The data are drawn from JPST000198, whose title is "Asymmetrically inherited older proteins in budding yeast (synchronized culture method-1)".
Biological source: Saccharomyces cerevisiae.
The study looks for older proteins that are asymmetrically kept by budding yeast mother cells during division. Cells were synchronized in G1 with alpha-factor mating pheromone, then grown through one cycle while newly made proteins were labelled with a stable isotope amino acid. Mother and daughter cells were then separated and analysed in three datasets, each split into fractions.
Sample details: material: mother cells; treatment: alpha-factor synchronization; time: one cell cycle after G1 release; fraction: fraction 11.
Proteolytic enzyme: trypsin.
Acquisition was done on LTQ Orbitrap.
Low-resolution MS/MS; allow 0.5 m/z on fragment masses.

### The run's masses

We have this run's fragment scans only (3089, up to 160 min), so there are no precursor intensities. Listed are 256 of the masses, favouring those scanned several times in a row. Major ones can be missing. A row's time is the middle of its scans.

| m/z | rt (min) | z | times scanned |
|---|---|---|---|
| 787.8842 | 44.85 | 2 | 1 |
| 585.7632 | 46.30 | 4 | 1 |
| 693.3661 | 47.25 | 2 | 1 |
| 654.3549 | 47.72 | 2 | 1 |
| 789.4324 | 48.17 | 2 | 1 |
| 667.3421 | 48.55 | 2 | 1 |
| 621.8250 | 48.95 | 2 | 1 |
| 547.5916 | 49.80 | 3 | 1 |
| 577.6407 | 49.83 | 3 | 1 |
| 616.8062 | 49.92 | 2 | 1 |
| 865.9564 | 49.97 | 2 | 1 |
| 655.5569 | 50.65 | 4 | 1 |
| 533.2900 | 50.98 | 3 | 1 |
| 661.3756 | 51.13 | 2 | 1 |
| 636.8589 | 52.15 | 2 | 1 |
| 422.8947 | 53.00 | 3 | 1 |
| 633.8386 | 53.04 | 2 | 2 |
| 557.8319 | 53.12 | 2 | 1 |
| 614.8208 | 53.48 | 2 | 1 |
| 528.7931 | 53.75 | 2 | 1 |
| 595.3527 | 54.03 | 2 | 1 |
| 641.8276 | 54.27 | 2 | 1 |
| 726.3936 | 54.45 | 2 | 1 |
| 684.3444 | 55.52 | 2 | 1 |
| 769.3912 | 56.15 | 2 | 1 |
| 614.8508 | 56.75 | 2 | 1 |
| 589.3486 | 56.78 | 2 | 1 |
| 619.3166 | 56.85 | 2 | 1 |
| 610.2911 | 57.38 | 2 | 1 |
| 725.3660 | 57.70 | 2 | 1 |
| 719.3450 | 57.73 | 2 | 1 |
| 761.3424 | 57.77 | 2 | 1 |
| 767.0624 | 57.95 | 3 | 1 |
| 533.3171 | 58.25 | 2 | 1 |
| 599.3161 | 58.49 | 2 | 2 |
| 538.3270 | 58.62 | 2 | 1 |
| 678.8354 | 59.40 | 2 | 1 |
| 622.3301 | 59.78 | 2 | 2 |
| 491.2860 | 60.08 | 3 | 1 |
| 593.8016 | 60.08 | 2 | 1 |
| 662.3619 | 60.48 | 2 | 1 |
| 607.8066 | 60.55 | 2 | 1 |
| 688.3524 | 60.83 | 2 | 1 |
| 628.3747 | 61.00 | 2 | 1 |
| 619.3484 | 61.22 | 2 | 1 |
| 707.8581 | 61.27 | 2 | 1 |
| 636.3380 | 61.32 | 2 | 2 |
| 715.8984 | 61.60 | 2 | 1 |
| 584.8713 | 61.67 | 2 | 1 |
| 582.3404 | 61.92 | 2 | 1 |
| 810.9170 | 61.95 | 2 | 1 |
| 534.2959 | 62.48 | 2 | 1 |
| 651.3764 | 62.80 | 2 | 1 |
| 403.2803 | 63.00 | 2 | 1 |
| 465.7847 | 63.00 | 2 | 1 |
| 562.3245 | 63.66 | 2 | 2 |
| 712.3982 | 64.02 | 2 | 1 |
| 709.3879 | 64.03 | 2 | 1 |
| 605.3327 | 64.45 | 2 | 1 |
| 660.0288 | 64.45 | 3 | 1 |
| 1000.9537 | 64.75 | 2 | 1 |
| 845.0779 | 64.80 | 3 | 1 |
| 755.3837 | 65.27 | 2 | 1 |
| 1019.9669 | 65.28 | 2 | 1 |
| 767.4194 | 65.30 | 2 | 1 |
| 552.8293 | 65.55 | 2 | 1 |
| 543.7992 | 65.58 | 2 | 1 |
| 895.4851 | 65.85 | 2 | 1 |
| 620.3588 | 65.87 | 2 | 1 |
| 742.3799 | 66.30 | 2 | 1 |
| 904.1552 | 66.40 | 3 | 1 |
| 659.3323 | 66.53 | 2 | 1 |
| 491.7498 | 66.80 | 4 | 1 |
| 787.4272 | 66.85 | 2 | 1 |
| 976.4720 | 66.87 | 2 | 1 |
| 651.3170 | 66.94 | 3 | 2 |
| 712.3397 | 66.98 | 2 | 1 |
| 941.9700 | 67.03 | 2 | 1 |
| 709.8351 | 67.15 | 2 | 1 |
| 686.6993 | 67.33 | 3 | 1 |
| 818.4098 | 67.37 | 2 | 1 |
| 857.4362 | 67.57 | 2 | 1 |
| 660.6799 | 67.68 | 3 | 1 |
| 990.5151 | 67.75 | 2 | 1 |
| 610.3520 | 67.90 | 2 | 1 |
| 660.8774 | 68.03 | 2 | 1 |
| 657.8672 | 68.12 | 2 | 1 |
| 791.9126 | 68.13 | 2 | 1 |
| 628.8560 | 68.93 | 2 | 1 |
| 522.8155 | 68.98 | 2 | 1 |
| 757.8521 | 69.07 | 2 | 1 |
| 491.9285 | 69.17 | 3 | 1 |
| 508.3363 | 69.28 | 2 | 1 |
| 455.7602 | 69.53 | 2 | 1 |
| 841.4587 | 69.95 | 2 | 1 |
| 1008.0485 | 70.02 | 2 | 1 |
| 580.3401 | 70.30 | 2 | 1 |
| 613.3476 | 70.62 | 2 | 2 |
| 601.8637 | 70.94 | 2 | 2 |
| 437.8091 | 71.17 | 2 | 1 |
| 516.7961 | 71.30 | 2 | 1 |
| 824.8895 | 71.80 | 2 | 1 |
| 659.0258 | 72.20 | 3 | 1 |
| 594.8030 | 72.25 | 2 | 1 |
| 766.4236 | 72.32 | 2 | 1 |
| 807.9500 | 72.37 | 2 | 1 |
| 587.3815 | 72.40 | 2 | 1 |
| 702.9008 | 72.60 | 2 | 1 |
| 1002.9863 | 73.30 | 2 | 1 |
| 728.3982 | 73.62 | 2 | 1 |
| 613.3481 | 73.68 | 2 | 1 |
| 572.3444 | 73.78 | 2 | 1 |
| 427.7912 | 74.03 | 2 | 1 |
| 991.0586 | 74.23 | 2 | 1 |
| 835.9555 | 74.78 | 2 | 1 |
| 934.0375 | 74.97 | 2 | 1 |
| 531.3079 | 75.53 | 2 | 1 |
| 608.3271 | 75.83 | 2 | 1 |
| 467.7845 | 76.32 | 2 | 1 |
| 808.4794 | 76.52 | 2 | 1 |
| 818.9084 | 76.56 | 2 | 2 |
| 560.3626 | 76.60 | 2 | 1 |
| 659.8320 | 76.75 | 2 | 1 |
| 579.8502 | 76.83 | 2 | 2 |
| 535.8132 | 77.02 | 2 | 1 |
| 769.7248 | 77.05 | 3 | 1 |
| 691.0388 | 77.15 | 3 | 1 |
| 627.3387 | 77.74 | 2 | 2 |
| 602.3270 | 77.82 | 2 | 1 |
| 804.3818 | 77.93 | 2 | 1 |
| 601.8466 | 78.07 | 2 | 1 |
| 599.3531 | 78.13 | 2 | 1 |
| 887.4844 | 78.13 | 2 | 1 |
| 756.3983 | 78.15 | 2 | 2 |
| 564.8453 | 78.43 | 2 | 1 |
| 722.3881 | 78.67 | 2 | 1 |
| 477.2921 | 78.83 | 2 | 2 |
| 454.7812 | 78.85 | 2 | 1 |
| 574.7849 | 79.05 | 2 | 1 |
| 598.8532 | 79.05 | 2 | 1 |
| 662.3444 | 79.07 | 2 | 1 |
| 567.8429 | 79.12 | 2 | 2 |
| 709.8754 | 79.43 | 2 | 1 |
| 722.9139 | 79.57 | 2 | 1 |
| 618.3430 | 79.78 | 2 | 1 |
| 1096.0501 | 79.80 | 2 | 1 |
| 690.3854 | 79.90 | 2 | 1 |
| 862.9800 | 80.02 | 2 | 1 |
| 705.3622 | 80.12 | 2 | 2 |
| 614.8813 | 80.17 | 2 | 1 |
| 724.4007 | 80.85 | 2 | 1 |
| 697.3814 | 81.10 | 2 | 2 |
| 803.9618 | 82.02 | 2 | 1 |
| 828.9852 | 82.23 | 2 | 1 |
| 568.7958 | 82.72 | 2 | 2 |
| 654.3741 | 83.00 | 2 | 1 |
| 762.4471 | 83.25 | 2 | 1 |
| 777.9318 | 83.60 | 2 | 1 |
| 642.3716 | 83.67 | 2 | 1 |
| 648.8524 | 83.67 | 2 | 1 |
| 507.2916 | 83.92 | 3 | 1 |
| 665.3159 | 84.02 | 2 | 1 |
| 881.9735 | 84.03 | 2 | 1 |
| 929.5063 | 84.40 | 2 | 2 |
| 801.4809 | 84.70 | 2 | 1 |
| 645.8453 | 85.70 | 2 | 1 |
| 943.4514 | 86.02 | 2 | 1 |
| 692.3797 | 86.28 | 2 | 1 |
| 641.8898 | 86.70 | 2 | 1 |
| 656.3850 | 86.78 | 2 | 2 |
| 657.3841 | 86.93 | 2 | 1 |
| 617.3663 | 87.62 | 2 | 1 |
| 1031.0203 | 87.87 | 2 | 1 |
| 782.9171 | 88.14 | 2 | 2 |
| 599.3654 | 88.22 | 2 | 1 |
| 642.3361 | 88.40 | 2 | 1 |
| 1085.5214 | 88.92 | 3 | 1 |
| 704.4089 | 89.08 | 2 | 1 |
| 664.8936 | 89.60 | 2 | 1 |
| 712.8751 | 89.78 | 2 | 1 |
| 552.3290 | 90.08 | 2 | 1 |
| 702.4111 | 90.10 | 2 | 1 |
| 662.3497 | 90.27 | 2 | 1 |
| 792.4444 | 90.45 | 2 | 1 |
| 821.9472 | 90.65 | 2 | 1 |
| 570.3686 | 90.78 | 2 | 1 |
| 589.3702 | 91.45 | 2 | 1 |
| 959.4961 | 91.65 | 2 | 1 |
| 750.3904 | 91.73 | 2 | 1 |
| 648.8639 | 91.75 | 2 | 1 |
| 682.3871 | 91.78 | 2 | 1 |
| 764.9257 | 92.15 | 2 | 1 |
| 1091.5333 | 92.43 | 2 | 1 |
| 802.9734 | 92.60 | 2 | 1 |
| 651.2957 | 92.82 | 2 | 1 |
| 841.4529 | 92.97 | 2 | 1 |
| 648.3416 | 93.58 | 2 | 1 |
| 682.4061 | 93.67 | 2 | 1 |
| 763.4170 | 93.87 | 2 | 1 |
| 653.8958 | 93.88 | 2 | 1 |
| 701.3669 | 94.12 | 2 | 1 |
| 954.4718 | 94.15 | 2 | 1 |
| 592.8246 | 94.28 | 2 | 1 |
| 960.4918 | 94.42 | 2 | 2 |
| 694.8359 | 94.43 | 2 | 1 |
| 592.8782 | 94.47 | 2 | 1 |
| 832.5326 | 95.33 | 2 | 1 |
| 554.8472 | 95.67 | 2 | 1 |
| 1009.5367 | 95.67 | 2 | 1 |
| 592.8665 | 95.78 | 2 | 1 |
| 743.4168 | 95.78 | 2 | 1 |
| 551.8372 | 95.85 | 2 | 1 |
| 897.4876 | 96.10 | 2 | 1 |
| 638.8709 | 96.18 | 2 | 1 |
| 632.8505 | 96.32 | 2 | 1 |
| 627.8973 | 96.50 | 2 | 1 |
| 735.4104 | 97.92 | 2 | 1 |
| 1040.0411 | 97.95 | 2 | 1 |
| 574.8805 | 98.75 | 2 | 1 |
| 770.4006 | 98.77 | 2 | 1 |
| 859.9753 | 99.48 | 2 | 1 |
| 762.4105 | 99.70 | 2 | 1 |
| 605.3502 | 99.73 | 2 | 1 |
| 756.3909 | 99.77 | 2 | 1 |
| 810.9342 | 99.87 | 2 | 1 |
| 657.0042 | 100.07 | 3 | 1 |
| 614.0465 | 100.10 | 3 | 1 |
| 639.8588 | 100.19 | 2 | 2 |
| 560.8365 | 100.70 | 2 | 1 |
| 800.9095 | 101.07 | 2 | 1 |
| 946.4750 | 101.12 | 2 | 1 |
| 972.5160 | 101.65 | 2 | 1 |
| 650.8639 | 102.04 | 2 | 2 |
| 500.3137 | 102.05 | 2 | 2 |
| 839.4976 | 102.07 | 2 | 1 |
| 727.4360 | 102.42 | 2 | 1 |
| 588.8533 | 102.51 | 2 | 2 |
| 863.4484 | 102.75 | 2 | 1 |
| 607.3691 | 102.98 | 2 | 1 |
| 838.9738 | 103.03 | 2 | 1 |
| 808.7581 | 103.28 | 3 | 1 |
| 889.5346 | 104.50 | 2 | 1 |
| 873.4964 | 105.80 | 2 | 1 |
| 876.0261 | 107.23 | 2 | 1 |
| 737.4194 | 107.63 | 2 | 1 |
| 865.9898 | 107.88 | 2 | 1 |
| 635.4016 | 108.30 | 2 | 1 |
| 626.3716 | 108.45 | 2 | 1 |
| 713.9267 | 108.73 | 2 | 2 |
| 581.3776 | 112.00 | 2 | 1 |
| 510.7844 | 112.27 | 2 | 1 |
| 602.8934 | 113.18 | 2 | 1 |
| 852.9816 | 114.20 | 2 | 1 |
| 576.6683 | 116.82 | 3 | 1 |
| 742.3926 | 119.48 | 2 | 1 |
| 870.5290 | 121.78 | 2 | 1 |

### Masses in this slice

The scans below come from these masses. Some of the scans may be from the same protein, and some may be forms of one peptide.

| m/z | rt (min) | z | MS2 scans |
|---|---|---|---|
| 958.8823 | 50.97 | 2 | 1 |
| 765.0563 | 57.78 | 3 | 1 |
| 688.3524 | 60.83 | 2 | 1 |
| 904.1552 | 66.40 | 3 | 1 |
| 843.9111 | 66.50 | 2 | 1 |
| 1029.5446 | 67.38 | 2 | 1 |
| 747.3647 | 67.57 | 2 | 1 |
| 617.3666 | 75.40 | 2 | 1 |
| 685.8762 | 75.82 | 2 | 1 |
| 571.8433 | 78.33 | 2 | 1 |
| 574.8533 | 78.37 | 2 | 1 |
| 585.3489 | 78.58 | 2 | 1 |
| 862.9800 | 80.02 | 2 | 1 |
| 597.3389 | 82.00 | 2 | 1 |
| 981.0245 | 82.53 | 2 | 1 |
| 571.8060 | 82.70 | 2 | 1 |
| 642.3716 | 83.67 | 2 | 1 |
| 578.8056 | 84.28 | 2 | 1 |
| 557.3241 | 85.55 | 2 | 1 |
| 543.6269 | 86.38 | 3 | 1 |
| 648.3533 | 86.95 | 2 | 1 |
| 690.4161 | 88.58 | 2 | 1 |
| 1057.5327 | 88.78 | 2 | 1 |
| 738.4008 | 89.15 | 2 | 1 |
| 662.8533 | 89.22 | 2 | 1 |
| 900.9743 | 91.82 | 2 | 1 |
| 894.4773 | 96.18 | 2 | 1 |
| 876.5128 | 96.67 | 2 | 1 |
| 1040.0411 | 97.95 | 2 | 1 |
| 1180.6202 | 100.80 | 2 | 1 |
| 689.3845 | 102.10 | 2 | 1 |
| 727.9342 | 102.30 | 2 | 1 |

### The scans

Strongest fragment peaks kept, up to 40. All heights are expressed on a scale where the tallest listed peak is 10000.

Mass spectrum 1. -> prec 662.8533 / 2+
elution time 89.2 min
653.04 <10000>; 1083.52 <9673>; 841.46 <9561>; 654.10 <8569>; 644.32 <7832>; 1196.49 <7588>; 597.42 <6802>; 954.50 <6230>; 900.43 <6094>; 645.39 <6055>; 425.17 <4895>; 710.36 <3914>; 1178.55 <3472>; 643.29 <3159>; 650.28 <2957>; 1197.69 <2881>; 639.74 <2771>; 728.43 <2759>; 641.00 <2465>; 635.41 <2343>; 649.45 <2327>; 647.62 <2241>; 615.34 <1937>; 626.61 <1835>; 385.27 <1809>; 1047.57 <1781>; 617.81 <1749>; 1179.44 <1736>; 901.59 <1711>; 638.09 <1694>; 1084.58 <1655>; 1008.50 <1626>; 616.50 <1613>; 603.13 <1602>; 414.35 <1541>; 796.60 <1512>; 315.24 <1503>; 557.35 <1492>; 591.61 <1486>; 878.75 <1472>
Sequences that fit:
#1 KLEIMLGDFMK | near certain, 99%
From: Dimethyladenosine transferase (DIM1, P41819)
Peak assignments: 1083.52 y9 | 841.46 y7 | 1196.49 y10 | 597.42 y5 or b5-H2O | 954.50 y8 | 900.43 b8 | 425.17 y3 | 710.36 y6 | 1178.55 b10 | 1197.69 y10 isotope | 728.43 b6 | 615.34 b5 | 1047.57 b9 | 1179.44 b10 isotope | 901.59 b8 isotope | 1084.58 y9 isotope

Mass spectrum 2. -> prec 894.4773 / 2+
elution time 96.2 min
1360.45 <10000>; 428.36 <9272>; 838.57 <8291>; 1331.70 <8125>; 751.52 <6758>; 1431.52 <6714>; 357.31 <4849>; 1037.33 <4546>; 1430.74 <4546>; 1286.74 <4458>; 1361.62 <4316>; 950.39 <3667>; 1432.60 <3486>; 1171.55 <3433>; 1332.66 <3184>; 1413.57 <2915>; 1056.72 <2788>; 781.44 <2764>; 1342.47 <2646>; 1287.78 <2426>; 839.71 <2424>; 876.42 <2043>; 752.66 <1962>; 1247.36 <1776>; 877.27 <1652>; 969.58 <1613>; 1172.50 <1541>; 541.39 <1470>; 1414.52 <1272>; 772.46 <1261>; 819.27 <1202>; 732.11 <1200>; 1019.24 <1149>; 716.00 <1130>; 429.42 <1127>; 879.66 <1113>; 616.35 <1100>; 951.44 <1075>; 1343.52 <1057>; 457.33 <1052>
Sequences that fit:
#1 LIMVC(+57.02)DSMSPIIAPIK | near certain, 99%
From: Replication factor C subunit 5 (RFC5, P38251)
Peak assignments: 1360.45 b12 | 428.36 y4 | 838.57 y8 | 1331.70 y12 | 751.52 y7 | 1431.52 b13 | 357.31 y3 | 1037.33 b9 | 1430.74 y13 | 1361.62 b12 isotope | 950.39 b8 | 1432.60 b13 isotope | 1171.55 y11 | 1332.66 y12 isotope | 1413.57 b13-H2O or y13-NH3 | 1056.72 y10 | 781.44 y14²⁺ | 1342.47 b12-H2O | 839.71 y8 isotope | 752.66 y7 isotope | 1247.36 b11 | 969.58 y9 | 1172.50 y11 isotope | 541.39 y5 | 772.46 y14-H2O²⁺ | 819.27 b7 | 732.11 b6 | 716.00 y13²⁺ | 429.42 y4 isotope | 951.44 b8 isotope | 1343.52 b12-H2O isotope | 457.33 b4

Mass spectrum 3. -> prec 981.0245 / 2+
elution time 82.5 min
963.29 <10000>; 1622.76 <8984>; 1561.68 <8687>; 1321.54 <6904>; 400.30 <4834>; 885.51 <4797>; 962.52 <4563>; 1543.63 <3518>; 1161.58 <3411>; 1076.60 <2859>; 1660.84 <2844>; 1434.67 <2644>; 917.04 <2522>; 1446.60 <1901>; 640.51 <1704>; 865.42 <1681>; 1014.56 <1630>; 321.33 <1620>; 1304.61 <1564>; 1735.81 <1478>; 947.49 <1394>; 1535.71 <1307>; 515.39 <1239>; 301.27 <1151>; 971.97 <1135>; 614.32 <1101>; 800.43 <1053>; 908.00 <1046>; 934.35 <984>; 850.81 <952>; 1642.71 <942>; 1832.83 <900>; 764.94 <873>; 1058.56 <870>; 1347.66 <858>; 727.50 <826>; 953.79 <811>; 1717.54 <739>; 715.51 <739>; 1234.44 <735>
Sequences that fit:
#1 KPLSTIC(+57.02)FEGTIVDVGPK | near certain, 99%
From: Protein ZPS1 (ZPS1, Q12512)
Peak assignments: 1622.76 y15 | 1561.68 b14 | 1321.54 y12 | 400.30 y4 | 885.51 y9 | 1543.63 b14-H2O | 1161.58 y11 | 1076.60 b9 | 1660.84 b15 | 1434.67 y13 | 917.04 y17²⁺ | 1446.60 b13 | 640.51 b6 | 1014.56 y10 | 321.33 b3-H2O | 1304.61 y12-NH3 | 1735.81 y16 | 947.49 b8 | 1535.71 y14 | 515.39 y5 | 301.27 y3 | 971.97 prec-H2O²⁺ | 614.32 y6 | 800.43 b7 | 908.00 b17²⁺ or y17-H2O²⁺ | 1642.71 b15-H2O | 1832.83 y17 | 1058.56 b9-H2O | 1347.66 b12 | 727.50 y7 | 1234.44 b11

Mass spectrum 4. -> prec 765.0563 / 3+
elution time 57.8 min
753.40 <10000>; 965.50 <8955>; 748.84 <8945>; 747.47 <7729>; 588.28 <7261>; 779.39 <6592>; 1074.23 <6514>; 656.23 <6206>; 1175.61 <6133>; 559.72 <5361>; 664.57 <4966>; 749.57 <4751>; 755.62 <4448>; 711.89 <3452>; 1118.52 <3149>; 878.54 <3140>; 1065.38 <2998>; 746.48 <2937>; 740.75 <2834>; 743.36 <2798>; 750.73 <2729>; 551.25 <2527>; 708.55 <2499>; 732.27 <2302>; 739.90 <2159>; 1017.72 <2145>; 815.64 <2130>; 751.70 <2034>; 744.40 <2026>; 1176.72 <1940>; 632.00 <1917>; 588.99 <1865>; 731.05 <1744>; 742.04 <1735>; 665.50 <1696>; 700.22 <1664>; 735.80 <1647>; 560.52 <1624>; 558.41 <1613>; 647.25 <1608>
Sequences that fit:
#1 KQNLTASSSNSPISVDSTSEIK | near certain, 99%
From: Auxilin-like clathrin uncoating factor SWA2 (SWA2, Q06677)
Peak assignments: 965.50 y9 | 588.28 y11²⁺ | 779.39 y7 | 1074.23 b21²⁺ | 1175.61 y11 | 559.72 b11²⁺ | 1118.52 b11 | 878.54 y8 | 743.36 b7 | 551.25 b11-NH3²⁺ or b11-H2O²⁺ | 708.55 b14²⁺ | 732.27 y14²⁺ | 1017.72 b20²⁺ | 815.64 b16²⁺ | 1176.72 y11 isotope | 632.00 y12²⁺

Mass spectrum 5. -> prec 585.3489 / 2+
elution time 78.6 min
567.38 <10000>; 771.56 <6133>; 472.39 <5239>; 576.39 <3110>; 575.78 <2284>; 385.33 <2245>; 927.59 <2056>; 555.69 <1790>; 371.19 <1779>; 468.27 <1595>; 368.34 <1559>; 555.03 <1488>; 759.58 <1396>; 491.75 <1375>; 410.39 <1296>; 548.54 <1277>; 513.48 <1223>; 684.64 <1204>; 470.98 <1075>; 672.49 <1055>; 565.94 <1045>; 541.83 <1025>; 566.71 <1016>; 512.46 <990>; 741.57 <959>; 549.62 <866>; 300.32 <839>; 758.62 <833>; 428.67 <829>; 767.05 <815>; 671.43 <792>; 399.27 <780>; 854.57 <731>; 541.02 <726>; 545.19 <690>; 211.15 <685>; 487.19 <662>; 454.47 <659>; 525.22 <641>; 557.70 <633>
Sequences that fit:
#1 LEGVSVLSPLR | near certain, 99%
From: Histone chaperone RTT106 (RTT106, P40161)
Peak assignments: 567.38 b6-H2O | 771.56 y7 | 472.39 y4 | 576.39 prec-H2O²⁺ | 385.33 y3 | 927.59 y9 | 468.27 b5-H2O | 368.34 y3-NH3 | 684.64 y6 | 300.32 b3 | 399.27 b4 | 854.57 a9 | 454.47 y4-H2O

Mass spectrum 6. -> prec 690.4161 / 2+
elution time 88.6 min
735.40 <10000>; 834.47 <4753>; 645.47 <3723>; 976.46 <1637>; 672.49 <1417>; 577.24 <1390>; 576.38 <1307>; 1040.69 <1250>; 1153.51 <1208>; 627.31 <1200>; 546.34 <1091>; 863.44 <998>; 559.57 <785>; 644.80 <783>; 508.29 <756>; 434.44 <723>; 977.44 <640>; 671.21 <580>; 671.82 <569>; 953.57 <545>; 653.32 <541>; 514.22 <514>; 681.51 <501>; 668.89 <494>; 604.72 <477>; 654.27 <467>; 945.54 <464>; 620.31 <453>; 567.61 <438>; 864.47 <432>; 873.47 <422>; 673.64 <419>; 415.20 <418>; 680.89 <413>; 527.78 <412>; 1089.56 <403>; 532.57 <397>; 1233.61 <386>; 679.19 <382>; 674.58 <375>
Sequences that fit:
#1 IIISLVPESQFK(+6.02) | toss-up, 45%
#2 something unlisted | toss-up, 55%
From: GTP-binding protein YPT10 (YPT10, P38146), if the peptide is right
Peak assignments: 577.24 y10²⁺ | 1040.69 y9 | 1153.51 y10 | 627.31 y5-NH3 | 953.57 y8 | 681.51 prec-H2O²⁺

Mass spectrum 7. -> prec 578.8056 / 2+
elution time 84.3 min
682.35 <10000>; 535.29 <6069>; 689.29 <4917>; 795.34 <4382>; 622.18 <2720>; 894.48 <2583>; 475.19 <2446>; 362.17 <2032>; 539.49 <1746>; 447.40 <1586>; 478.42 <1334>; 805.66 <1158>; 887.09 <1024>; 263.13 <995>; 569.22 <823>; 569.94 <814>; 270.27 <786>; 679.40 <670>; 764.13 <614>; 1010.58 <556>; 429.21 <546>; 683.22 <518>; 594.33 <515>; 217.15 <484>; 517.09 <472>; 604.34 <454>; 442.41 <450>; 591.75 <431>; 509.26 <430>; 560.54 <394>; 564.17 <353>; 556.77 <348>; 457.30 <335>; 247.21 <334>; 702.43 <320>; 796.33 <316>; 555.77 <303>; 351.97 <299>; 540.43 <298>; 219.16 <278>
Sequences that fit:
#1 FDVIFGPAYK | near certain, 99%
From: Orotate phosphoribosyltransferase 1 (URA5, P13298) (or a close relative)
Peak assignments: 682.35 y6 | 535.29 y5 | 795.34 y7 | 622.18 b5 | 894.48 y8 | 475.19 b4 | 362.17 b3 | 447.40 a4 | 478.42 y4 | 263.13 b2 | 569.94 prec-H2O²⁺ | 679.40 b6 | 1010.58 b9 | 683.22 y6 isotope | 594.33 a5 | 604.34 b5-H2O | 457.30 b4-H2O | 796.33 y7 isotope

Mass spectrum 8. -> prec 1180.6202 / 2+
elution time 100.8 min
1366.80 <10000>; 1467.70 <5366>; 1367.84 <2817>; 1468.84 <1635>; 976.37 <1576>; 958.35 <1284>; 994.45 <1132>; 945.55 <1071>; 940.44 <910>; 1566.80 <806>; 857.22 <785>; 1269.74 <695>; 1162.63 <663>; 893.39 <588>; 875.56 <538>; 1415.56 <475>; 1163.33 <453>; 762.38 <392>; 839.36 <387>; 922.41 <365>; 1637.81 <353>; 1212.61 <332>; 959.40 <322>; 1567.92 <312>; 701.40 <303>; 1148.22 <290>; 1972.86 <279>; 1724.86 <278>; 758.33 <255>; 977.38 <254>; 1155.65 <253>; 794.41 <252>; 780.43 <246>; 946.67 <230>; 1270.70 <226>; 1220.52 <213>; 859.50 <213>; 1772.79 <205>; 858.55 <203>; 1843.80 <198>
Sequences that fit:
#1 ISSSSSSSAVTPGGPLPFLAEIQK | near certain, 99%
From: Verprolin (VRP1, P37370)
Peak assignments: 1366.80 y13 | 1467.70 y14 | 1367.84 y13 isotope | 1468.84 y14 isotope | 976.37 b11-H2O | 994.45 b11 | 945.55 y8 | 1566.80 y15 | 1269.74 y12 | 893.39 b10 | 875.56 b10-H2O | 1415.56 b16 | 1637.81 y16 | 1212.61 y11 | 1567.92 y15 isotope | 701.40 y6 | 1972.86 b21 | 1724.86 y17 | 977.38 b11-H2O isotope | 1155.65 y10 | 794.41 b9 | 946.67 y8 isotope | 1270.70 y12 isotope | 1772.79 b19 | 1843.80 b20

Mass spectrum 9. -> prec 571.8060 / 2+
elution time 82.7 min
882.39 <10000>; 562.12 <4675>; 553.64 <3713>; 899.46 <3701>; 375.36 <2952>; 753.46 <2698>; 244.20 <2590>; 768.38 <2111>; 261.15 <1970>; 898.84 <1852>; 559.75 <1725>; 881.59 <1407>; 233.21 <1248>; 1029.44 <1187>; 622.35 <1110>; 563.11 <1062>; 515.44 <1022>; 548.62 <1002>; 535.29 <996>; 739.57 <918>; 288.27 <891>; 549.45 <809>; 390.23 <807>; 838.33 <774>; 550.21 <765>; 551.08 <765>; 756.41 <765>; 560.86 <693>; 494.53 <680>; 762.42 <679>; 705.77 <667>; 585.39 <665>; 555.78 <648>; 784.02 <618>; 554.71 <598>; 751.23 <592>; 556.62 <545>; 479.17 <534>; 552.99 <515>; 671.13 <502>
Sequences that fit:
#1 IFEMQLMPK(+6.02) | near certain, 99%
From: 20S rRNA accumulation protein 4 (TSR4, P25040)
Peak assignments: 882.39 y7 | 753.46 y6 | 261.15 b2 | 233.21 a2 or y2-NH3 | 1029.44 y8 | 622.35 y5 | 515.44 y8²⁺ | 390.23 b3 | 762.42 b6

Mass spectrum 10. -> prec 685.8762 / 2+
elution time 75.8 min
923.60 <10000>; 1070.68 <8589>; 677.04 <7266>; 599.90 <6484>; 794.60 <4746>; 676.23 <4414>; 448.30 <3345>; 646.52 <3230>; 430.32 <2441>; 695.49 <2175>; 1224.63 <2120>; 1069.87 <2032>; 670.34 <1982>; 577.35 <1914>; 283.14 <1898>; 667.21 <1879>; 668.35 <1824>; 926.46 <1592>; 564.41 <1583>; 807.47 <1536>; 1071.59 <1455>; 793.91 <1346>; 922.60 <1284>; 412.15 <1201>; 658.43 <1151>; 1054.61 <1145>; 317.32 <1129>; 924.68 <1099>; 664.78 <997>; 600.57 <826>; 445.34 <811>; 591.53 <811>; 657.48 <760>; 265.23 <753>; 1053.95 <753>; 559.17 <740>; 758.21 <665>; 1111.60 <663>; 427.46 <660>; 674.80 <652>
Sequences that fit:
#1 GDEKLSRHTSLK | likely, 75%
#2 something unlisted | long shot, 25%
Peak assignments: 923.60 b8 | 677.04 prec-H2O²⁺ | 599.90 y10²⁺ | 448.30 y4 | 430.32 b4 | 1224.63 b11 | 1069.87 y9 | 412.15 b4-H2O | 924.68 b8 isotope | 657.48 y11²⁺ | 1111.60 b10

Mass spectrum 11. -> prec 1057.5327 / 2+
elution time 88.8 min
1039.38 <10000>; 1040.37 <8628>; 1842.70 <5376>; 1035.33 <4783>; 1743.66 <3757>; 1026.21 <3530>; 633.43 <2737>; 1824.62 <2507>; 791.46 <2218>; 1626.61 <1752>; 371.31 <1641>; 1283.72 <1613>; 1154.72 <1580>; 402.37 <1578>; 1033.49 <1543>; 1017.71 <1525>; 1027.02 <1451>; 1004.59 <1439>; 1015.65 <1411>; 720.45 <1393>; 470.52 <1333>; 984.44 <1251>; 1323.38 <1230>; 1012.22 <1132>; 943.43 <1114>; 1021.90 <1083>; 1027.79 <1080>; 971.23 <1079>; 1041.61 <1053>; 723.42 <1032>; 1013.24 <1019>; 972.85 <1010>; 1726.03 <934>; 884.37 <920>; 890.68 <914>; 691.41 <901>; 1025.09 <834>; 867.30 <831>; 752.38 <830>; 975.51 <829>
Sequences that fit:
#1 IAQSQTMAETYVASYVVPR | near certain, 99%
From: Proteasome component ECM29 (ECM29, P38737)
Peak assignments: 633.43 y5 | 791.46 y7 | 371.31 y3 | 1283.72 y11 | 1154.72 y10 | 720.45 y6 | 470.52 y4 | 943.43 b9-NH3 | 890.68 y8

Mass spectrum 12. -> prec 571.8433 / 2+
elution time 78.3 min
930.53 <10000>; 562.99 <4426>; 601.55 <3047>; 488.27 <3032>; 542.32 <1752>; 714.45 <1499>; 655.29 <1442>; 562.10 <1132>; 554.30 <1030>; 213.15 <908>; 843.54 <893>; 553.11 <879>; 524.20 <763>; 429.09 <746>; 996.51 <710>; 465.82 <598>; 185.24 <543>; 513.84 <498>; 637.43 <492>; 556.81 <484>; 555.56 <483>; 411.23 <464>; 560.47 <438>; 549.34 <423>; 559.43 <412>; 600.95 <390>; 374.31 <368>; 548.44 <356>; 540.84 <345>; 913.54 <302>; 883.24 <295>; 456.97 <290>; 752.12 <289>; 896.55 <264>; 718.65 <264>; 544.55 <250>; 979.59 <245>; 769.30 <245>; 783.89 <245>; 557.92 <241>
Sequences that fit:
#1 VISEILNNIK | near certain, 99%
From: Metal resistance protein YCF1 (YCF1, P39109)
Peak assignments: 930.53 y8 | 562.99 prec-H2O²⁺ | 601.55 y5 | 488.27 y4 | 542.32 b5 | 714.45 y6 | 655.29 b6 | 213.15 b2 | 843.54 y7 | 429.09 b4 | 996.51 b9 | 465.82 y8²⁺ | 185.24 a2 | 637.43 b6-H2O | 411.23 b4-H2O | 374.31 y3 | 913.54 y8-NH3 | 979.59 b9-NH3 | 769.30 b7

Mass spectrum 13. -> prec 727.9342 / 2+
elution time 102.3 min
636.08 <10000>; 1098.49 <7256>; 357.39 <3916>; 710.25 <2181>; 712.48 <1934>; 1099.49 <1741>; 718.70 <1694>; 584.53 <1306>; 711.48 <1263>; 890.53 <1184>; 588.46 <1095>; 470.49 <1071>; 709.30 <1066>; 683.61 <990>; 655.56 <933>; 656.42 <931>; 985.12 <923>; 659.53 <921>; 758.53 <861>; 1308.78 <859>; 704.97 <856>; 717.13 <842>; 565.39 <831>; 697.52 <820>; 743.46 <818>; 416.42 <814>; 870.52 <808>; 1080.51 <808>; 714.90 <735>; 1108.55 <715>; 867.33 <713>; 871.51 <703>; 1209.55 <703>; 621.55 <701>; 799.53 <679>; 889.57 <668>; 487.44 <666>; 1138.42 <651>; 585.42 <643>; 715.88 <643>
Sequences that fit:
#1 AIPVAIFSADIPIK | near certain, 99%
From: DNA polymerase epsilon catalytic subunit A (POL2, P21951)
Peak assignments: 636.08 y12²⁺ | 1098.49 b11 | 357.39 y3 | 712.48 b7 | 1099.49 b11 isotope | 890.53 y8 | 470.49 y4 | 683.61 y13-H2O²⁺ | 656.42 y6 | 1308.78 b13 | 565.39 b6 | 743.46 y7 | 870.52 b9 | 799.53 b8 | 585.42 y5

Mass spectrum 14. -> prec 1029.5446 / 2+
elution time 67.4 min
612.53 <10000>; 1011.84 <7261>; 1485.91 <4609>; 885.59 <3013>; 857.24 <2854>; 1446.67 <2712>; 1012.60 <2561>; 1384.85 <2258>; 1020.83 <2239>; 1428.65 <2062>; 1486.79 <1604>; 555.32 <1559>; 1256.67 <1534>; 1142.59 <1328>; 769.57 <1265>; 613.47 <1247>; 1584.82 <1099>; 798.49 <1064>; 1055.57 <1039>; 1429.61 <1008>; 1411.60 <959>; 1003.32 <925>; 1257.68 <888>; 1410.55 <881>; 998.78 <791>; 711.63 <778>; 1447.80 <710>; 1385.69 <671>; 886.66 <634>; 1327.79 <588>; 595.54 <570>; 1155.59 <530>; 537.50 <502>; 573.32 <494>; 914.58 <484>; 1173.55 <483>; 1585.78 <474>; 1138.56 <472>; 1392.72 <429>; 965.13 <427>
Sequences that fit:
#1 ETDKVTGANSGISSVPINLR | near certain, 99%
From: Vacuolar protein sorting-associated protein 1 (VPS1, P21576)
Peak assignments: 612.53 y5 | 1485.91 y15 | 885.59 y8 | 857.24 y17²⁺ | 1446.67 b15 | 1384.85 y14 | 1020.83 prec-H2O²⁺ | 1428.65 b15-H2O | 1486.79 y15 isotope | 555.32 b5-H2O | 1256.67 y12 | 1142.59 y11 | 613.47 y5 isotope | 1584.82 y16 | 798.49 y7 | 1055.57 y10 | 1429.61 b15-H2O isotope | 1003.32 b10 | 1257.68 y12 isotope | 998.78 y9 | 711.63 y6 | 1447.80 b15 isotope | 1385.69 y14 isotope | 886.66 y8 isotope | 1327.79 y13 | 595.54 y5-NH3 | 1155.59 b12-H2O | 573.32 b5 | 914.58 y18²⁺ | 1173.55 b12 | 1585.78 y16 isotope | 965.13 y19²⁺

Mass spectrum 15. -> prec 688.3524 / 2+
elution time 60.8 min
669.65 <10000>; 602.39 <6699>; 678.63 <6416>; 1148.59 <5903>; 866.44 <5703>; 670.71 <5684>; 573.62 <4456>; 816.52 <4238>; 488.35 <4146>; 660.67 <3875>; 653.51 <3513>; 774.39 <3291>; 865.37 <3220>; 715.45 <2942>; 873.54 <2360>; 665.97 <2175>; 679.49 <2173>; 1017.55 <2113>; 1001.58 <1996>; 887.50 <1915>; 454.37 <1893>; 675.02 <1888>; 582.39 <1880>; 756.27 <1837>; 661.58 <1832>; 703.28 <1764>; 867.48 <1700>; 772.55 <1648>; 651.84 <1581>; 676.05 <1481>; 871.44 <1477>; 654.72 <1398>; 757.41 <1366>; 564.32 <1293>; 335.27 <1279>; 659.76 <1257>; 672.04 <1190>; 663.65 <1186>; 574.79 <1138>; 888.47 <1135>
Sequences that fit:
#1 VQFNATINPESR | near certain, 99%
From: Imitation switch two complex protein 1 (ITC1, P53125)
Peak assignments: 602.39 y5 | 1148.59 y10 | 816.52 y7 | 488.35 y4 | 774.39 b7 | 715.45 y6 | 1001.58 y9 | 887.50 y8 | 871.44 b8-NH3

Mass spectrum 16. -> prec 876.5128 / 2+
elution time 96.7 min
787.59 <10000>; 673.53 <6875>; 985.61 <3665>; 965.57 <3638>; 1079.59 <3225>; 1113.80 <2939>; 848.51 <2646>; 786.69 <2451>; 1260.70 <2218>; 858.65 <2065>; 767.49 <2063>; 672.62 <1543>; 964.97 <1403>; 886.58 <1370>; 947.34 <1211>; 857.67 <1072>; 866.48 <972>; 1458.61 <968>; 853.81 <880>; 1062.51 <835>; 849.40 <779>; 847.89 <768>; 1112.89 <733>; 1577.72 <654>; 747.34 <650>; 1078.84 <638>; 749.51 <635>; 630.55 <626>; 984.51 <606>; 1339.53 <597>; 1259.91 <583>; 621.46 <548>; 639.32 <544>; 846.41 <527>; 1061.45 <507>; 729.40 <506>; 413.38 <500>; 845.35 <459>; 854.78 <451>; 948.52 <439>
Sequences that fit: unknown

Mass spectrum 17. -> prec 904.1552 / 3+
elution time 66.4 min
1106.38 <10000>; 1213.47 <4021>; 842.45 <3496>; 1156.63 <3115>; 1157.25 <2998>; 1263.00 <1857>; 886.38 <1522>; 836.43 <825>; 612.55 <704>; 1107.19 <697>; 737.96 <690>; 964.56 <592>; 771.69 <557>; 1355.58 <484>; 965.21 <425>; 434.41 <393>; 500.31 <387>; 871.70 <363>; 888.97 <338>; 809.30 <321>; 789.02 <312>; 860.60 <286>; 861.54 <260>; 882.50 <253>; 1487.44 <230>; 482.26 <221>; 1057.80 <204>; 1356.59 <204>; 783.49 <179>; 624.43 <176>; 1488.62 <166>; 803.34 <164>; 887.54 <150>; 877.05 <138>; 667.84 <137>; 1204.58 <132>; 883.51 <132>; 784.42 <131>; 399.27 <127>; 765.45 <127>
Sequences that fit:
#1 SVVITPSVVSSSESQPSKPTAPAVVEK | very likely, 90%
From: Protein ZDS2 (ZDS2, P54786)
Peak assignments: 1106.38 y22²⁺ | 1213.47 y24²⁺ | 842.45 y25³⁺ | 1156.63 y23²⁺ | 1263.00 y25²⁺ | 836.43 b17²⁺ | 612.55 y12²⁺ | 737.96 y22³⁺ | 964.56 y19²⁺ | 771.69 y23³⁺ | 500.31 b5 | 871.70 y17²⁺ | 809.30 y24³⁺ | 882.50 b9 | 482.26 b5-H2O | 1057.80 y21²⁺ | 783.49 b8 | 883.51 b9 isotope | 399.27 b4

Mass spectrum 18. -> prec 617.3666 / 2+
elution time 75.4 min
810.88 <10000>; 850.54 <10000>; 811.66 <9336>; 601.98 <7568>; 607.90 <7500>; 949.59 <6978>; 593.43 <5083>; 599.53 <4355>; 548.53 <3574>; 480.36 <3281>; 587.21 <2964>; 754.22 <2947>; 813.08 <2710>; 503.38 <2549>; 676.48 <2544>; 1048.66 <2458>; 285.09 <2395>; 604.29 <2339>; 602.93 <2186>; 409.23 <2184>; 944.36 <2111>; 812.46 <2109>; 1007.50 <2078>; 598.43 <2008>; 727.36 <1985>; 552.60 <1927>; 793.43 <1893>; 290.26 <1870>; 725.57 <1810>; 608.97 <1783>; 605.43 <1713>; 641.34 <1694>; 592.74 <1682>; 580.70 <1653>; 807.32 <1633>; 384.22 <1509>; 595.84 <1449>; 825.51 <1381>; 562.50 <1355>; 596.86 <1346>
Sequences that fit:
#1 GQVVGSIIALDR(+6.02) | near certain, 99%
From: Orotate phosphoribosyltransferase 1 (URA5, P13298)
Peak assignments: 850.54 y8 | 607.90 prec-H2O²⁺ | 949.59 y9 | 593.43 y5 | 480.36 y4 | 1048.66 y10 | 285.09 b3 | 409.23 y3 | 793.43 y7 | 641.34 b7 | 384.22 b4 | 825.51 b9

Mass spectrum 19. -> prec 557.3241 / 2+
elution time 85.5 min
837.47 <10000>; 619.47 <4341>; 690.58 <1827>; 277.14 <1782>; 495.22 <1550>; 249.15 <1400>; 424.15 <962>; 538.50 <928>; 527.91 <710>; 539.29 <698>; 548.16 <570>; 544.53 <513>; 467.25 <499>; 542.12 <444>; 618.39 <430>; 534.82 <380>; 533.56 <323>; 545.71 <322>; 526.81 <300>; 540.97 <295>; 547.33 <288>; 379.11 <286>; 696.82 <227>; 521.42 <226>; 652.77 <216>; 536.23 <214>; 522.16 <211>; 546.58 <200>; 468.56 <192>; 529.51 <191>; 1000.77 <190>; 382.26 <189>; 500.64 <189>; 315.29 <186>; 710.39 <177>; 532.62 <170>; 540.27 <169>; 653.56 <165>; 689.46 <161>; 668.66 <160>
Sequences that fit:
#1 IYFAPLIDR(+6.02) | near certain, 99%
From: E3 ubiquitin-protein ligase TOM1 (TOM1, Q03280)
Peak assignments: 837.47 y7 | 619.47 y5 | 690.58 y6 | 277.14 b2 | 495.22 b4 | 249.15 a2 | 424.15 b3 | 467.25 a4

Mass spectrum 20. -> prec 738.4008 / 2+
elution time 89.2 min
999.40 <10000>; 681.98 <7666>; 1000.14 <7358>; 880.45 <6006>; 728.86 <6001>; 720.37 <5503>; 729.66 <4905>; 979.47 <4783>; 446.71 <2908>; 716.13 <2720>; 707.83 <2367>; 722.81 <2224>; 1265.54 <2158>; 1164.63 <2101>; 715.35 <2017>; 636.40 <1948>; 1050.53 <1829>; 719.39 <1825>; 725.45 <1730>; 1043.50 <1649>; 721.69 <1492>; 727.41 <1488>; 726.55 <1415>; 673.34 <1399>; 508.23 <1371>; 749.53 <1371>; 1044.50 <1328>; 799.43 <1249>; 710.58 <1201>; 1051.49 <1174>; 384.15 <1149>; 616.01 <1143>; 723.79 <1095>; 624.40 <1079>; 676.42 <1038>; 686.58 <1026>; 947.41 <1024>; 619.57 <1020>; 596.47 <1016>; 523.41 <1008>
Sequences that fit:
#1 IPTNAVMLQFVDK | near certain, 99%
From: Conserved oligomeric Golgi complex subunit 8 (COG8, Q04632)
Peak assignments: 681.98 y12²⁺ | 880.45 y7 | 979.47 y8 | 1265.54 y11 | 1164.63 y10 | 636.40 y5 | 1050.53 y9 | 727.41 b7 | 508.23 y4 | 749.53 y6 | 1051.49 y9 isotope | 596.47 b6

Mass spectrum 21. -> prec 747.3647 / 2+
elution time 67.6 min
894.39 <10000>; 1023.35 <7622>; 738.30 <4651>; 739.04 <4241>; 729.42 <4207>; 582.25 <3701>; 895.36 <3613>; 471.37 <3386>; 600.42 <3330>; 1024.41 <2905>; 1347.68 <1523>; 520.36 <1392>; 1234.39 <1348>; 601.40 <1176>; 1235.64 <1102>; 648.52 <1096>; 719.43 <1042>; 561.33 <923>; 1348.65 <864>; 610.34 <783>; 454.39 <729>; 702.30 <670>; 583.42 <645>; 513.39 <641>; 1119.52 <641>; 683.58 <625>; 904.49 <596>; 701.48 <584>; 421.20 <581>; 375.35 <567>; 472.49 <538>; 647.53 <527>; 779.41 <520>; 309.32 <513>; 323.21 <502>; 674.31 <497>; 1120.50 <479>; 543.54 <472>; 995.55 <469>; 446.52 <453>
Sequences that fit:
#1 RAFPC(+57.02)FDEPNLK | near certain, 99%
From: Aminopeptidase 2, mitochondrial (APE2, P32454) (or a close relative)
Peak assignments: 894.39 b7 | 1023.35 b8 | 738.30 prec-H2O²⁺ | 582.25 y5-H2O | 895.36 b7 isotope | 471.37 y4 | 600.42 y5 | 1024.41 b8 isotope | 1347.68 b11 | 1234.39 b10 | 601.40 y5 isotope | 1348.65 b11 isotope | 1119.52 y9 | 375.35 b3 | 472.49 y4 isotope | 779.41 b6 | 674.31 b11²⁺ | 995.55 a8

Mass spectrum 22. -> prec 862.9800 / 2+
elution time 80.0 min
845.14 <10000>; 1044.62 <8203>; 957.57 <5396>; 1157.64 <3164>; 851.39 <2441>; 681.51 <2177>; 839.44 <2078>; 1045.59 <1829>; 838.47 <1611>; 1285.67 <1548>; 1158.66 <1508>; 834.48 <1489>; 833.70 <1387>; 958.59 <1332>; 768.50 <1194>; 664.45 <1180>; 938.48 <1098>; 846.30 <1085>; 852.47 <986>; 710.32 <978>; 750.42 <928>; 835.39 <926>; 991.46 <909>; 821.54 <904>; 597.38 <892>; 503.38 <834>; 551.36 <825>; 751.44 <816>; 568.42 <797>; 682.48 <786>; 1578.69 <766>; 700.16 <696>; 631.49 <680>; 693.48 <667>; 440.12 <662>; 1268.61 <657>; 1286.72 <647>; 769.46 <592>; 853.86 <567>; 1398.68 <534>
Sequences that fit:
#1 LNVLQLSTPQQNELK | near certain, 99%
From: Uncharacterized protein YMR124W (YMR124W, P39523)
Peak assignments: 1044.62 y9 | 957.57 y8 | 1157.64 y10 | 681.51 b6 | 839.44 y7-NH3 | 1045.59 y9 isotope | 838.47 y7-H2O | 1285.67 y11 | 1158.66 y10 isotope | 958.59 y8 isotope | 768.50 b7 | 664.45 b6-NH3 | 750.42 b7-H2O | 503.38 y4 | 551.36 b5-NH3 | 568.42 b5 | 682.48 b6 isotope | 700.16 y12²⁺ | 631.49 y5 | 1268.61 y11-NH3 | 1286.72 y11 isotope | 769.46 b7 isotope | 1398.68 y12

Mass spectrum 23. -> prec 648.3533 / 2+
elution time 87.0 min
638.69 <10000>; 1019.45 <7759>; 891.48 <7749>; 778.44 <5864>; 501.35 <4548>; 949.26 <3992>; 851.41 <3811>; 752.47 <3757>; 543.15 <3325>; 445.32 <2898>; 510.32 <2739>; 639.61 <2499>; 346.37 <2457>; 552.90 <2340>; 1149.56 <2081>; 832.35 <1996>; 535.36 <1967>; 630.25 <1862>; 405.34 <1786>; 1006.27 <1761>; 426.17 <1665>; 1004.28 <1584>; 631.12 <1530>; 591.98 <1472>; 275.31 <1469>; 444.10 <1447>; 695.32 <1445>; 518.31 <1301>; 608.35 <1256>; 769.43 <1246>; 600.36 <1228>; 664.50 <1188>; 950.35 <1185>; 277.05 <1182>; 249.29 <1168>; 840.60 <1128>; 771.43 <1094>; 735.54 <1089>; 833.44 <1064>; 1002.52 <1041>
Sequences that fit:
#1 LYQLNEFLGAK | near certain, 99%
From: D-arabinono-1,4-lactone oxidase (ALO1, P54783)
Peak assignments: 1019.45 y9 | 891.48 y8 | 778.44 y7 | 501.35 b4-NH3 or y9-H2O²⁺ | 510.32 y9²⁺ | 1149.56 b10 | 535.36 y5 | 405.34 b3 | 591.98 y10²⁺ | 275.31 y3 | 518.31 b4 | 664.50 y6 | 277.05 b2 | 249.29 a2 | 1002.52 y9-NH3

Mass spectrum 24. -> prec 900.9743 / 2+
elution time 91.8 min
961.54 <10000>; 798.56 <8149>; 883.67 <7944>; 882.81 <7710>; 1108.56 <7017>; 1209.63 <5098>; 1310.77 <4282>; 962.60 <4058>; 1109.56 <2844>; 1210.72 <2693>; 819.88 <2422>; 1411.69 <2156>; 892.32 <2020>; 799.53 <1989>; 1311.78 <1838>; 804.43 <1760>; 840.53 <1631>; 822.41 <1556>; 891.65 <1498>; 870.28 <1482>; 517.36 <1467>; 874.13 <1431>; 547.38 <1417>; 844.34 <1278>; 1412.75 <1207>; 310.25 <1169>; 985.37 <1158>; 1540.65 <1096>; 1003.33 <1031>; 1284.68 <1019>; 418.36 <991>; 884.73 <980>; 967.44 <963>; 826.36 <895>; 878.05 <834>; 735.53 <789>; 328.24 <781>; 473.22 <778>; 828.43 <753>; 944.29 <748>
Sequences that fit:
#1 YPETTTFYPAIVIGTK | near certain, 99%
From: SAGA complex subunit SGF29 (SGF29, P25554)
Peak assignments: 961.54 y9 | 798.56 y8 | 1108.56 y10 | 1209.63 y11 | 1310.77 y12 | 962.60 y9 isotope | 1109.56 y10 isotope | 1210.72 y11 isotope | 819.88 y15²⁺ | 1411.69 y13 | 799.53 y8 isotope | 1311.78 y12 isotope | 840.53 b7 | 822.41 b7-H2O | 517.36 y5 | 1412.75 y13 isotope | 985.37 b8-H2O | 1540.65 y14 | 1003.33 b8 | 1284.68 b11 | 418.36 y4 | 473.22 b4-H2O

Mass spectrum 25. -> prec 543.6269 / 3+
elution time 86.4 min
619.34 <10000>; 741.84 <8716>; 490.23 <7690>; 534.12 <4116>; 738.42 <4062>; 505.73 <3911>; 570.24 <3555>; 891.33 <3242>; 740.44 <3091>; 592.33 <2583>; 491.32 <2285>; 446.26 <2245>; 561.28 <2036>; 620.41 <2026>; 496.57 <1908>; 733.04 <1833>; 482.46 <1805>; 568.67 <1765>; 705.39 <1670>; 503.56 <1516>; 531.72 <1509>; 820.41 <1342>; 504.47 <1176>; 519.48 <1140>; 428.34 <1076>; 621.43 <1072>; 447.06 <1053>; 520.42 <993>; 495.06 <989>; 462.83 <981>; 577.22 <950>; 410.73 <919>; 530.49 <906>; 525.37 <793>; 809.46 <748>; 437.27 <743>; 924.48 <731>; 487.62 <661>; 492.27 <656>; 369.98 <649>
Sequences that fit:
#1 FTLKGSVYNDPFIK | likely, 80%
#2 something unlisted | long shot, 20%
From: RNA polymerase II transcription factor B subunit 3 (TFB3, Q03290), if the peptide is right
Peak assignments: 619.34 y5 | 741.84 b13²⁺ or y13²⁺ | 490.23 b4 | 505.73 b9²⁺ | 570.24 y10²⁺ | 491.32 b4 isotope | 620.41 y5 isotope

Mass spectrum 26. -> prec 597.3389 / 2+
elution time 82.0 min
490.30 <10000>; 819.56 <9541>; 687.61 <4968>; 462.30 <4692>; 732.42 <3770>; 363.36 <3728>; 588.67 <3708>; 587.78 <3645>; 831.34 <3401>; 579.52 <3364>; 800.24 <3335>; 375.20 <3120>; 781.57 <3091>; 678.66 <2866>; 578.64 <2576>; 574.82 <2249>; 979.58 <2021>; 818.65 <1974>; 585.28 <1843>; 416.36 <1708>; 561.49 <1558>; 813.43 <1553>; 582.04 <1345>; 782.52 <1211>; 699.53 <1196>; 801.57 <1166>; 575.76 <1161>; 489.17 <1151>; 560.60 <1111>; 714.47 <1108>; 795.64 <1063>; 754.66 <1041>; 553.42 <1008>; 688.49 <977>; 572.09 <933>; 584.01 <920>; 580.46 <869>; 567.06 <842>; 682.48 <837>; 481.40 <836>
Sequences that fit:
#1 VDC(+57.02)PFIVPLK(+6.02) | near certain, 99%
From: Serine/threonine-protein kinase YPK1 (YPK1, P12688) (or a close relative)
Peak assignments: 490.30 y8²⁺ | 819.56 y7 | 462.30 y4 | 732.42 b6 | 363.36 y3 | 588.67 prec-H2O²⁺ | 831.34 b7 | 375.20 b3 | 979.58 y8 | 813.43 b7-H2O | 714.47 b6-H2O

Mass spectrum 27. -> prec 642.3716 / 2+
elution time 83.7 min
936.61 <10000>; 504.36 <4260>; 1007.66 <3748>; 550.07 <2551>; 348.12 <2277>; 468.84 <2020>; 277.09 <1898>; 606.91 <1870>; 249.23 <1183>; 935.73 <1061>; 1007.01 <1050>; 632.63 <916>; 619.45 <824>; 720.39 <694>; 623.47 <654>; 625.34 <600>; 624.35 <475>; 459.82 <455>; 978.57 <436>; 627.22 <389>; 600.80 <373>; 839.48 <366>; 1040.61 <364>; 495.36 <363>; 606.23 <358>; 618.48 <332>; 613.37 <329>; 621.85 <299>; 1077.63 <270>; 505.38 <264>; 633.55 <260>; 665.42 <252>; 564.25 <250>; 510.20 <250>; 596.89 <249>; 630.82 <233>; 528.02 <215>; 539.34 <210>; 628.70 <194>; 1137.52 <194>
Sequences that fit:
#1 IYAPLTPFVEK(+6.02) | near certain, 99%
From: D-arabinono-1,4-lactone oxidase (ALO1, P54783)
Peak assignments: 936.61 y8 | 504.36 y9²⁺ | 1007.66 y9 | 348.12 b3 | 468.84 y8²⁺ | 277.09 b2 | 249.23 a2 | 625.34 y5 | 839.48 y7 | 510.20 y4-H2O

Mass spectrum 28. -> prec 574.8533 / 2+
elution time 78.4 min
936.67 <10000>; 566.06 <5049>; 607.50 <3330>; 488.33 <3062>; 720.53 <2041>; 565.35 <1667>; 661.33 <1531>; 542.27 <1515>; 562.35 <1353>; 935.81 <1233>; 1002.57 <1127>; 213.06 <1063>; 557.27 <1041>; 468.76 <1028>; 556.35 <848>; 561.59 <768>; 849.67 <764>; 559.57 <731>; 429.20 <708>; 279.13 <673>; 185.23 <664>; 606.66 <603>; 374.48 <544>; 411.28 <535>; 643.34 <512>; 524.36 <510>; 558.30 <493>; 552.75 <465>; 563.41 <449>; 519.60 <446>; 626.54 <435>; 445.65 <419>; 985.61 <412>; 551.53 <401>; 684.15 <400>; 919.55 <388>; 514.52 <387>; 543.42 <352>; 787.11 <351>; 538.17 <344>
Relative to scan 12, the neutral mass is about 6.02 Da heavier. Recurring here: that scan's b2, b4 and b5. Moved by the same mass, divided by the ion's charge: that scan's y5 to 607.50, y6 to 720.53, y7 to 849.67, y8 to 936.67, y8²⁺ to 468.76.
Sequences that fit:
#1 VISEILNNIK(+6.02) | likely, 80%
#2 something unlisted | long shot, 20%
From: Metal resistance protein YCF1 (YCF1, P39109), if the peptide is right
Peak assignments: 936.67 y8 | 566.06 prec-H2O²⁺ | 607.50 y5 | 720.53 y6 | 542.27 b5 | 213.06 b2 | 468.76 y8²⁺ | 849.67 y7 | 429.20 b4 | 185.23 a2 | 411.28 b4-H2O | 524.36 b5-H2O | 919.55 y8-NH3 | 543.42 b5 isotope

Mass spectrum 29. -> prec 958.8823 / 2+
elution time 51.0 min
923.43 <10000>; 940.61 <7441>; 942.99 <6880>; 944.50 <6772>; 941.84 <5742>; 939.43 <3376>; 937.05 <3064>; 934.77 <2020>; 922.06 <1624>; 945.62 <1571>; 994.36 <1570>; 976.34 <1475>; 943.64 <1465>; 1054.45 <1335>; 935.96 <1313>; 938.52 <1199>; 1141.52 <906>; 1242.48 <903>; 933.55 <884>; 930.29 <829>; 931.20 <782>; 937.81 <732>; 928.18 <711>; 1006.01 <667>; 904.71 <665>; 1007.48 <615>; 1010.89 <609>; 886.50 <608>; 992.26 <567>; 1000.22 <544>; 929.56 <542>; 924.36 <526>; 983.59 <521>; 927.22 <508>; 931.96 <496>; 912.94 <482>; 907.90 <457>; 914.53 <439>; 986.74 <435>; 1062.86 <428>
Sequences that fit:
#1 WAEC(+57.02)QTSMPC(+57.02)GSSSNSK | very likely, 90%
From: Serine/threonine-protein kinase SKY1 (SKY1, Q03656)
Peak assignments: 923.43 y9 | 994.36 b8 | 976.34 b8-H2O | 1054.45 y10 | 1141.52 y11 | 1242.48 y12 | 924.36 y9 isotope

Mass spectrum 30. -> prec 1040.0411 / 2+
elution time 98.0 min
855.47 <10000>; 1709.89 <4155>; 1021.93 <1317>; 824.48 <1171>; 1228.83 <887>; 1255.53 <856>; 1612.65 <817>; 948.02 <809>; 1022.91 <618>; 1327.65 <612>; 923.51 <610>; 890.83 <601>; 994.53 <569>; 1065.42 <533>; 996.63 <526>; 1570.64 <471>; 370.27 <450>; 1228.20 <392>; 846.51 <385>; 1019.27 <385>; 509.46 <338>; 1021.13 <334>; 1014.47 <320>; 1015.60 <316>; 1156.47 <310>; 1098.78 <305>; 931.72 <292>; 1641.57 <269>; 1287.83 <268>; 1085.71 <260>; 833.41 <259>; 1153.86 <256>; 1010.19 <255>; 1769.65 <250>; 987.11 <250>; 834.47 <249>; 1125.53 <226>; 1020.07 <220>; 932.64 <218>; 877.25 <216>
Sequences that fit:
#1 AINAPPSTVYAAVSEVAQYK | near certain, 99%
From: Coenzyme Q-binding protein COQ10, mitochondrial (COQ10, Q08058)
Peak assignments: 855.47 y16²⁺ | 1709.89 y16 | 824.48 y7 | 1228.83 y11 | 1255.53 b13 | 1612.65 y15 | 948.02 y18²⁺ | 1327.65 y12 | 923.51 y8 | 890.83 y17²⁺ | 994.53 y9 | 1065.42 y10 | 996.63 b10-H2O | 1570.64 b16 | 370.27 b4 | 846.51 y16-H2O²⁺ | 509.46 y4 | 1014.47 b10 | 1156.47 b12 | 1085.71 b11 | 833.41 b9-H2O

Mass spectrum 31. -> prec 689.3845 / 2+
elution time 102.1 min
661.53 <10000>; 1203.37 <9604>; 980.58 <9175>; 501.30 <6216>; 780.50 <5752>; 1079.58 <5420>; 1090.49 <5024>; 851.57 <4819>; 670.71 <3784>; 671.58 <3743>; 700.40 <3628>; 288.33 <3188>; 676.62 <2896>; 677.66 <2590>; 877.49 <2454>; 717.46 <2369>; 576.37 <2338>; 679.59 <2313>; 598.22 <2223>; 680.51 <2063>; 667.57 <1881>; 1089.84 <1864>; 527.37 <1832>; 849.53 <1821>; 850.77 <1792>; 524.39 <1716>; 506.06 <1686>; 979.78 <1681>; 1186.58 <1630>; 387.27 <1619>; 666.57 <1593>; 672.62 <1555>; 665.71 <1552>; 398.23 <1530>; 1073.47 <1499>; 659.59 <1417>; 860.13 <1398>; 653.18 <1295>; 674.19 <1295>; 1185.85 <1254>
Sequences that fit:
#1 ANIVEALC(+57.02)NVIR(+6.02) | very likely, 90%
From: E3 ubiquitin-protein ligase TOM1 (TOM1, Q03280)
Peak assignments: 980.58 y8 | 780.50 y6 | 1079.58 y9 | 851.57 y7 | 598.22 b6 | 667.57 y5 | 527.37 b5 | 398.23 b4

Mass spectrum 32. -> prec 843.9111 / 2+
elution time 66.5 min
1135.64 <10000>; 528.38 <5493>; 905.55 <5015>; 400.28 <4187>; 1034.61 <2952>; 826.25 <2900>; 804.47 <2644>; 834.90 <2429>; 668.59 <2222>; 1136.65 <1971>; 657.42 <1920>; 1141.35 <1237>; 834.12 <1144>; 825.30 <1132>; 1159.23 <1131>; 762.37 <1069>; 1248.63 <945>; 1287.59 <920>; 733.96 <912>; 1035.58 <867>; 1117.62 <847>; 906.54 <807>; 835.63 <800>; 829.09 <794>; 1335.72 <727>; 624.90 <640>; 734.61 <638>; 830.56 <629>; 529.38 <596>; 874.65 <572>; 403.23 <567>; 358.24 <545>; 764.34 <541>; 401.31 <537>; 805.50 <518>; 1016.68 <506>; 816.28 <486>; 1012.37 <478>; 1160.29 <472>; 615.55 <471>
Sequences that fit:
#1 YGMSITETFEKPQR | near certain, 99%
From: DNA-directed RNA polymerase II subunit RPB2 (RPB2, P08518)
Peak assignments: 1135.64 y9 | 528.38 y4 | 905.55 y7 | 400.28 y3 | 1034.61 y8 | 804.47 y6 | 834.90 prec-H2O²⁺ | 668.59 y11²⁺ | 1136.65 y9 isotope | 657.42 y5 | 762.37 y13²⁺ | 1248.63 y10 | 1287.59 b11 | 733.96 y12²⁺ | 1035.58 y8 isotope | 1117.62 y9-H2O | 906.54 y7 isotope | 1335.72 y11 | 624.90 y10²⁺ | 529.38 y4 isotope | 764.34 b7-H2O | 401.31 y3 isotope | 805.50 y6 isotope | 1016.68 y8-H2O | 1012.37 b9-H2O

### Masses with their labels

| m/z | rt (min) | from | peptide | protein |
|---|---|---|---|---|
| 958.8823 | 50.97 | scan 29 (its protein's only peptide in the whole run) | WAEC(+57.02)QTSMPC(+57.02)GSSSNSK | SKY1 (rests on one peptide) |
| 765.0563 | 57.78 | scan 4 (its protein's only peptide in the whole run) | KQNLTASSSNSPISVDSTSEIK | SWA2 (rests on one peptide) |
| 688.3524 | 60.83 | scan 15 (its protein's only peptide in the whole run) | VQFNATINPESR | ITC1 (rests on one peptide) |
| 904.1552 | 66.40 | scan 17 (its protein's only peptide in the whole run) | SVVITPSVVSSSESQPSKPTAPAVVEK | ZDS2 (rests on one peptide) |
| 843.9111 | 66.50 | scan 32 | YGMSITETFEKPQR | RPB2 |
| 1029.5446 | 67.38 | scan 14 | ETDKVTGANSGISSVPINLR | VPS1 |
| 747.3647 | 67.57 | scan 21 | RAFPC(+57.02)FDEPNLK | APE2 (or a close relative) |
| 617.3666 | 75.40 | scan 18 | GQVVGSIIALDR(+6.02) | URA5 |
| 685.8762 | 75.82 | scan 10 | GDEKLSRHTSLK (uncertain) | - |
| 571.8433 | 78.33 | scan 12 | VISEILNNIK | YCF1 |
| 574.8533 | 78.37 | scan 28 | VISEILNNIK(+6.02) (uncertain) | YCF1, if the peptide is right |
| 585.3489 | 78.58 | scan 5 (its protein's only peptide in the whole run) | LEGVSVLSPLR | RTT106 (rests on one peptide) |
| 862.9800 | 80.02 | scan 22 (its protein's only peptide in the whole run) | LNVLQLSTPQQNELK | YMR124W (rests on one peptide) |
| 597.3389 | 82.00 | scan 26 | VDC(+57.02)PFIVPLK(+6.02) | YPK1 (or a close relative) |
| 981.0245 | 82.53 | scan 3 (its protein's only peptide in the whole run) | KPLSTIC(+57.02)FEGTIVDVGPK | ZPS1 (rests on one peptide) |
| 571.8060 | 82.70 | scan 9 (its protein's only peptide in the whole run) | IFEMQLMPK(+6.02) | TSR4 (rests on one peptide) |
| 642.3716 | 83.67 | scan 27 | IYAPLTPFVEK(+6.02) | ALO1 |
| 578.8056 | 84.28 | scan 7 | FDVIFGPAYK | URA5 (or a close relative) |
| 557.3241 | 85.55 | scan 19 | IYFAPLIDR(+6.02) | TOM1 |
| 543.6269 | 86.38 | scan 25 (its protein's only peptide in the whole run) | FTLKGSVYNDPFIK (uncertain) | TFB3, if the peptide is right (rests on one peptide) |
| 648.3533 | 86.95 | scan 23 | LYQLNEFLGAK | ALO1 |
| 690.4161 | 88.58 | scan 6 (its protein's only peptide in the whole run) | IIISLVPESQFK(+6.02) (only a guess) | YPT10, if the peptide is right (rests on one peptide) |
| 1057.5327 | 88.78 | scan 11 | IAQSQTMAETYVASYVVPR | ECM29 |
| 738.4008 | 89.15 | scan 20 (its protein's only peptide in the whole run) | IPTNAVMLQFVDK | COG8 (rests on one peptide) |
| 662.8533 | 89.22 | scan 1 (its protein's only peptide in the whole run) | KLEIMLGDFMK | DIM1 (rests on one peptide) |
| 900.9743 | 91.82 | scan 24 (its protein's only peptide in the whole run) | YPETTTFYPAIVIGTK | SGF29 (rests on one peptide) |
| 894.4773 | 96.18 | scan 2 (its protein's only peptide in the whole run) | LIMVC(+57.02)DSMSPIIAPIK | RFC5 (rests on one peptide) |
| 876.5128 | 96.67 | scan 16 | unassigned | - |
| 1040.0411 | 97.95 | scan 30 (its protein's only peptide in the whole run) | AINAPPSTVYAAVSEVAQYK | COQ10 (rests on one peptide) |
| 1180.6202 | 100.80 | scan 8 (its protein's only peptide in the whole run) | ISSSSSSSAVTPGGPLPFLAEIQK | VRP1 (rests on one peptide) |
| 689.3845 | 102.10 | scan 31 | ANIVEALC(+57.02)NVIR(+6.02) | TOM1 |
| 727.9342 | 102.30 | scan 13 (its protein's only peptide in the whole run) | AIPVAIFSADIPIK | POL2 (rests on one peptide) |

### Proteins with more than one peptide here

- Scans 7 and 18: 2 peptides of Orotate phosphoribosyltransferase 1 (URA5, P13298). These scans cover residues 68-77 and 153-164 of its 226 residues. 1 of the peptides could also come from a close relative.
- Scans 19 and 31: 2 peptides of E3 ubiquitin-protein ligase TOM1 (TOM1, Q03280). These scans cover residues 670-681 and 2449-2457 of its 3268 residues.
- Scans 23 and 27: 2 peptides of D-arabinono-1,4-lactone oxidase (ALO1, P54783). These scans cover residues 99-109 and 272-282 of its 526 residues.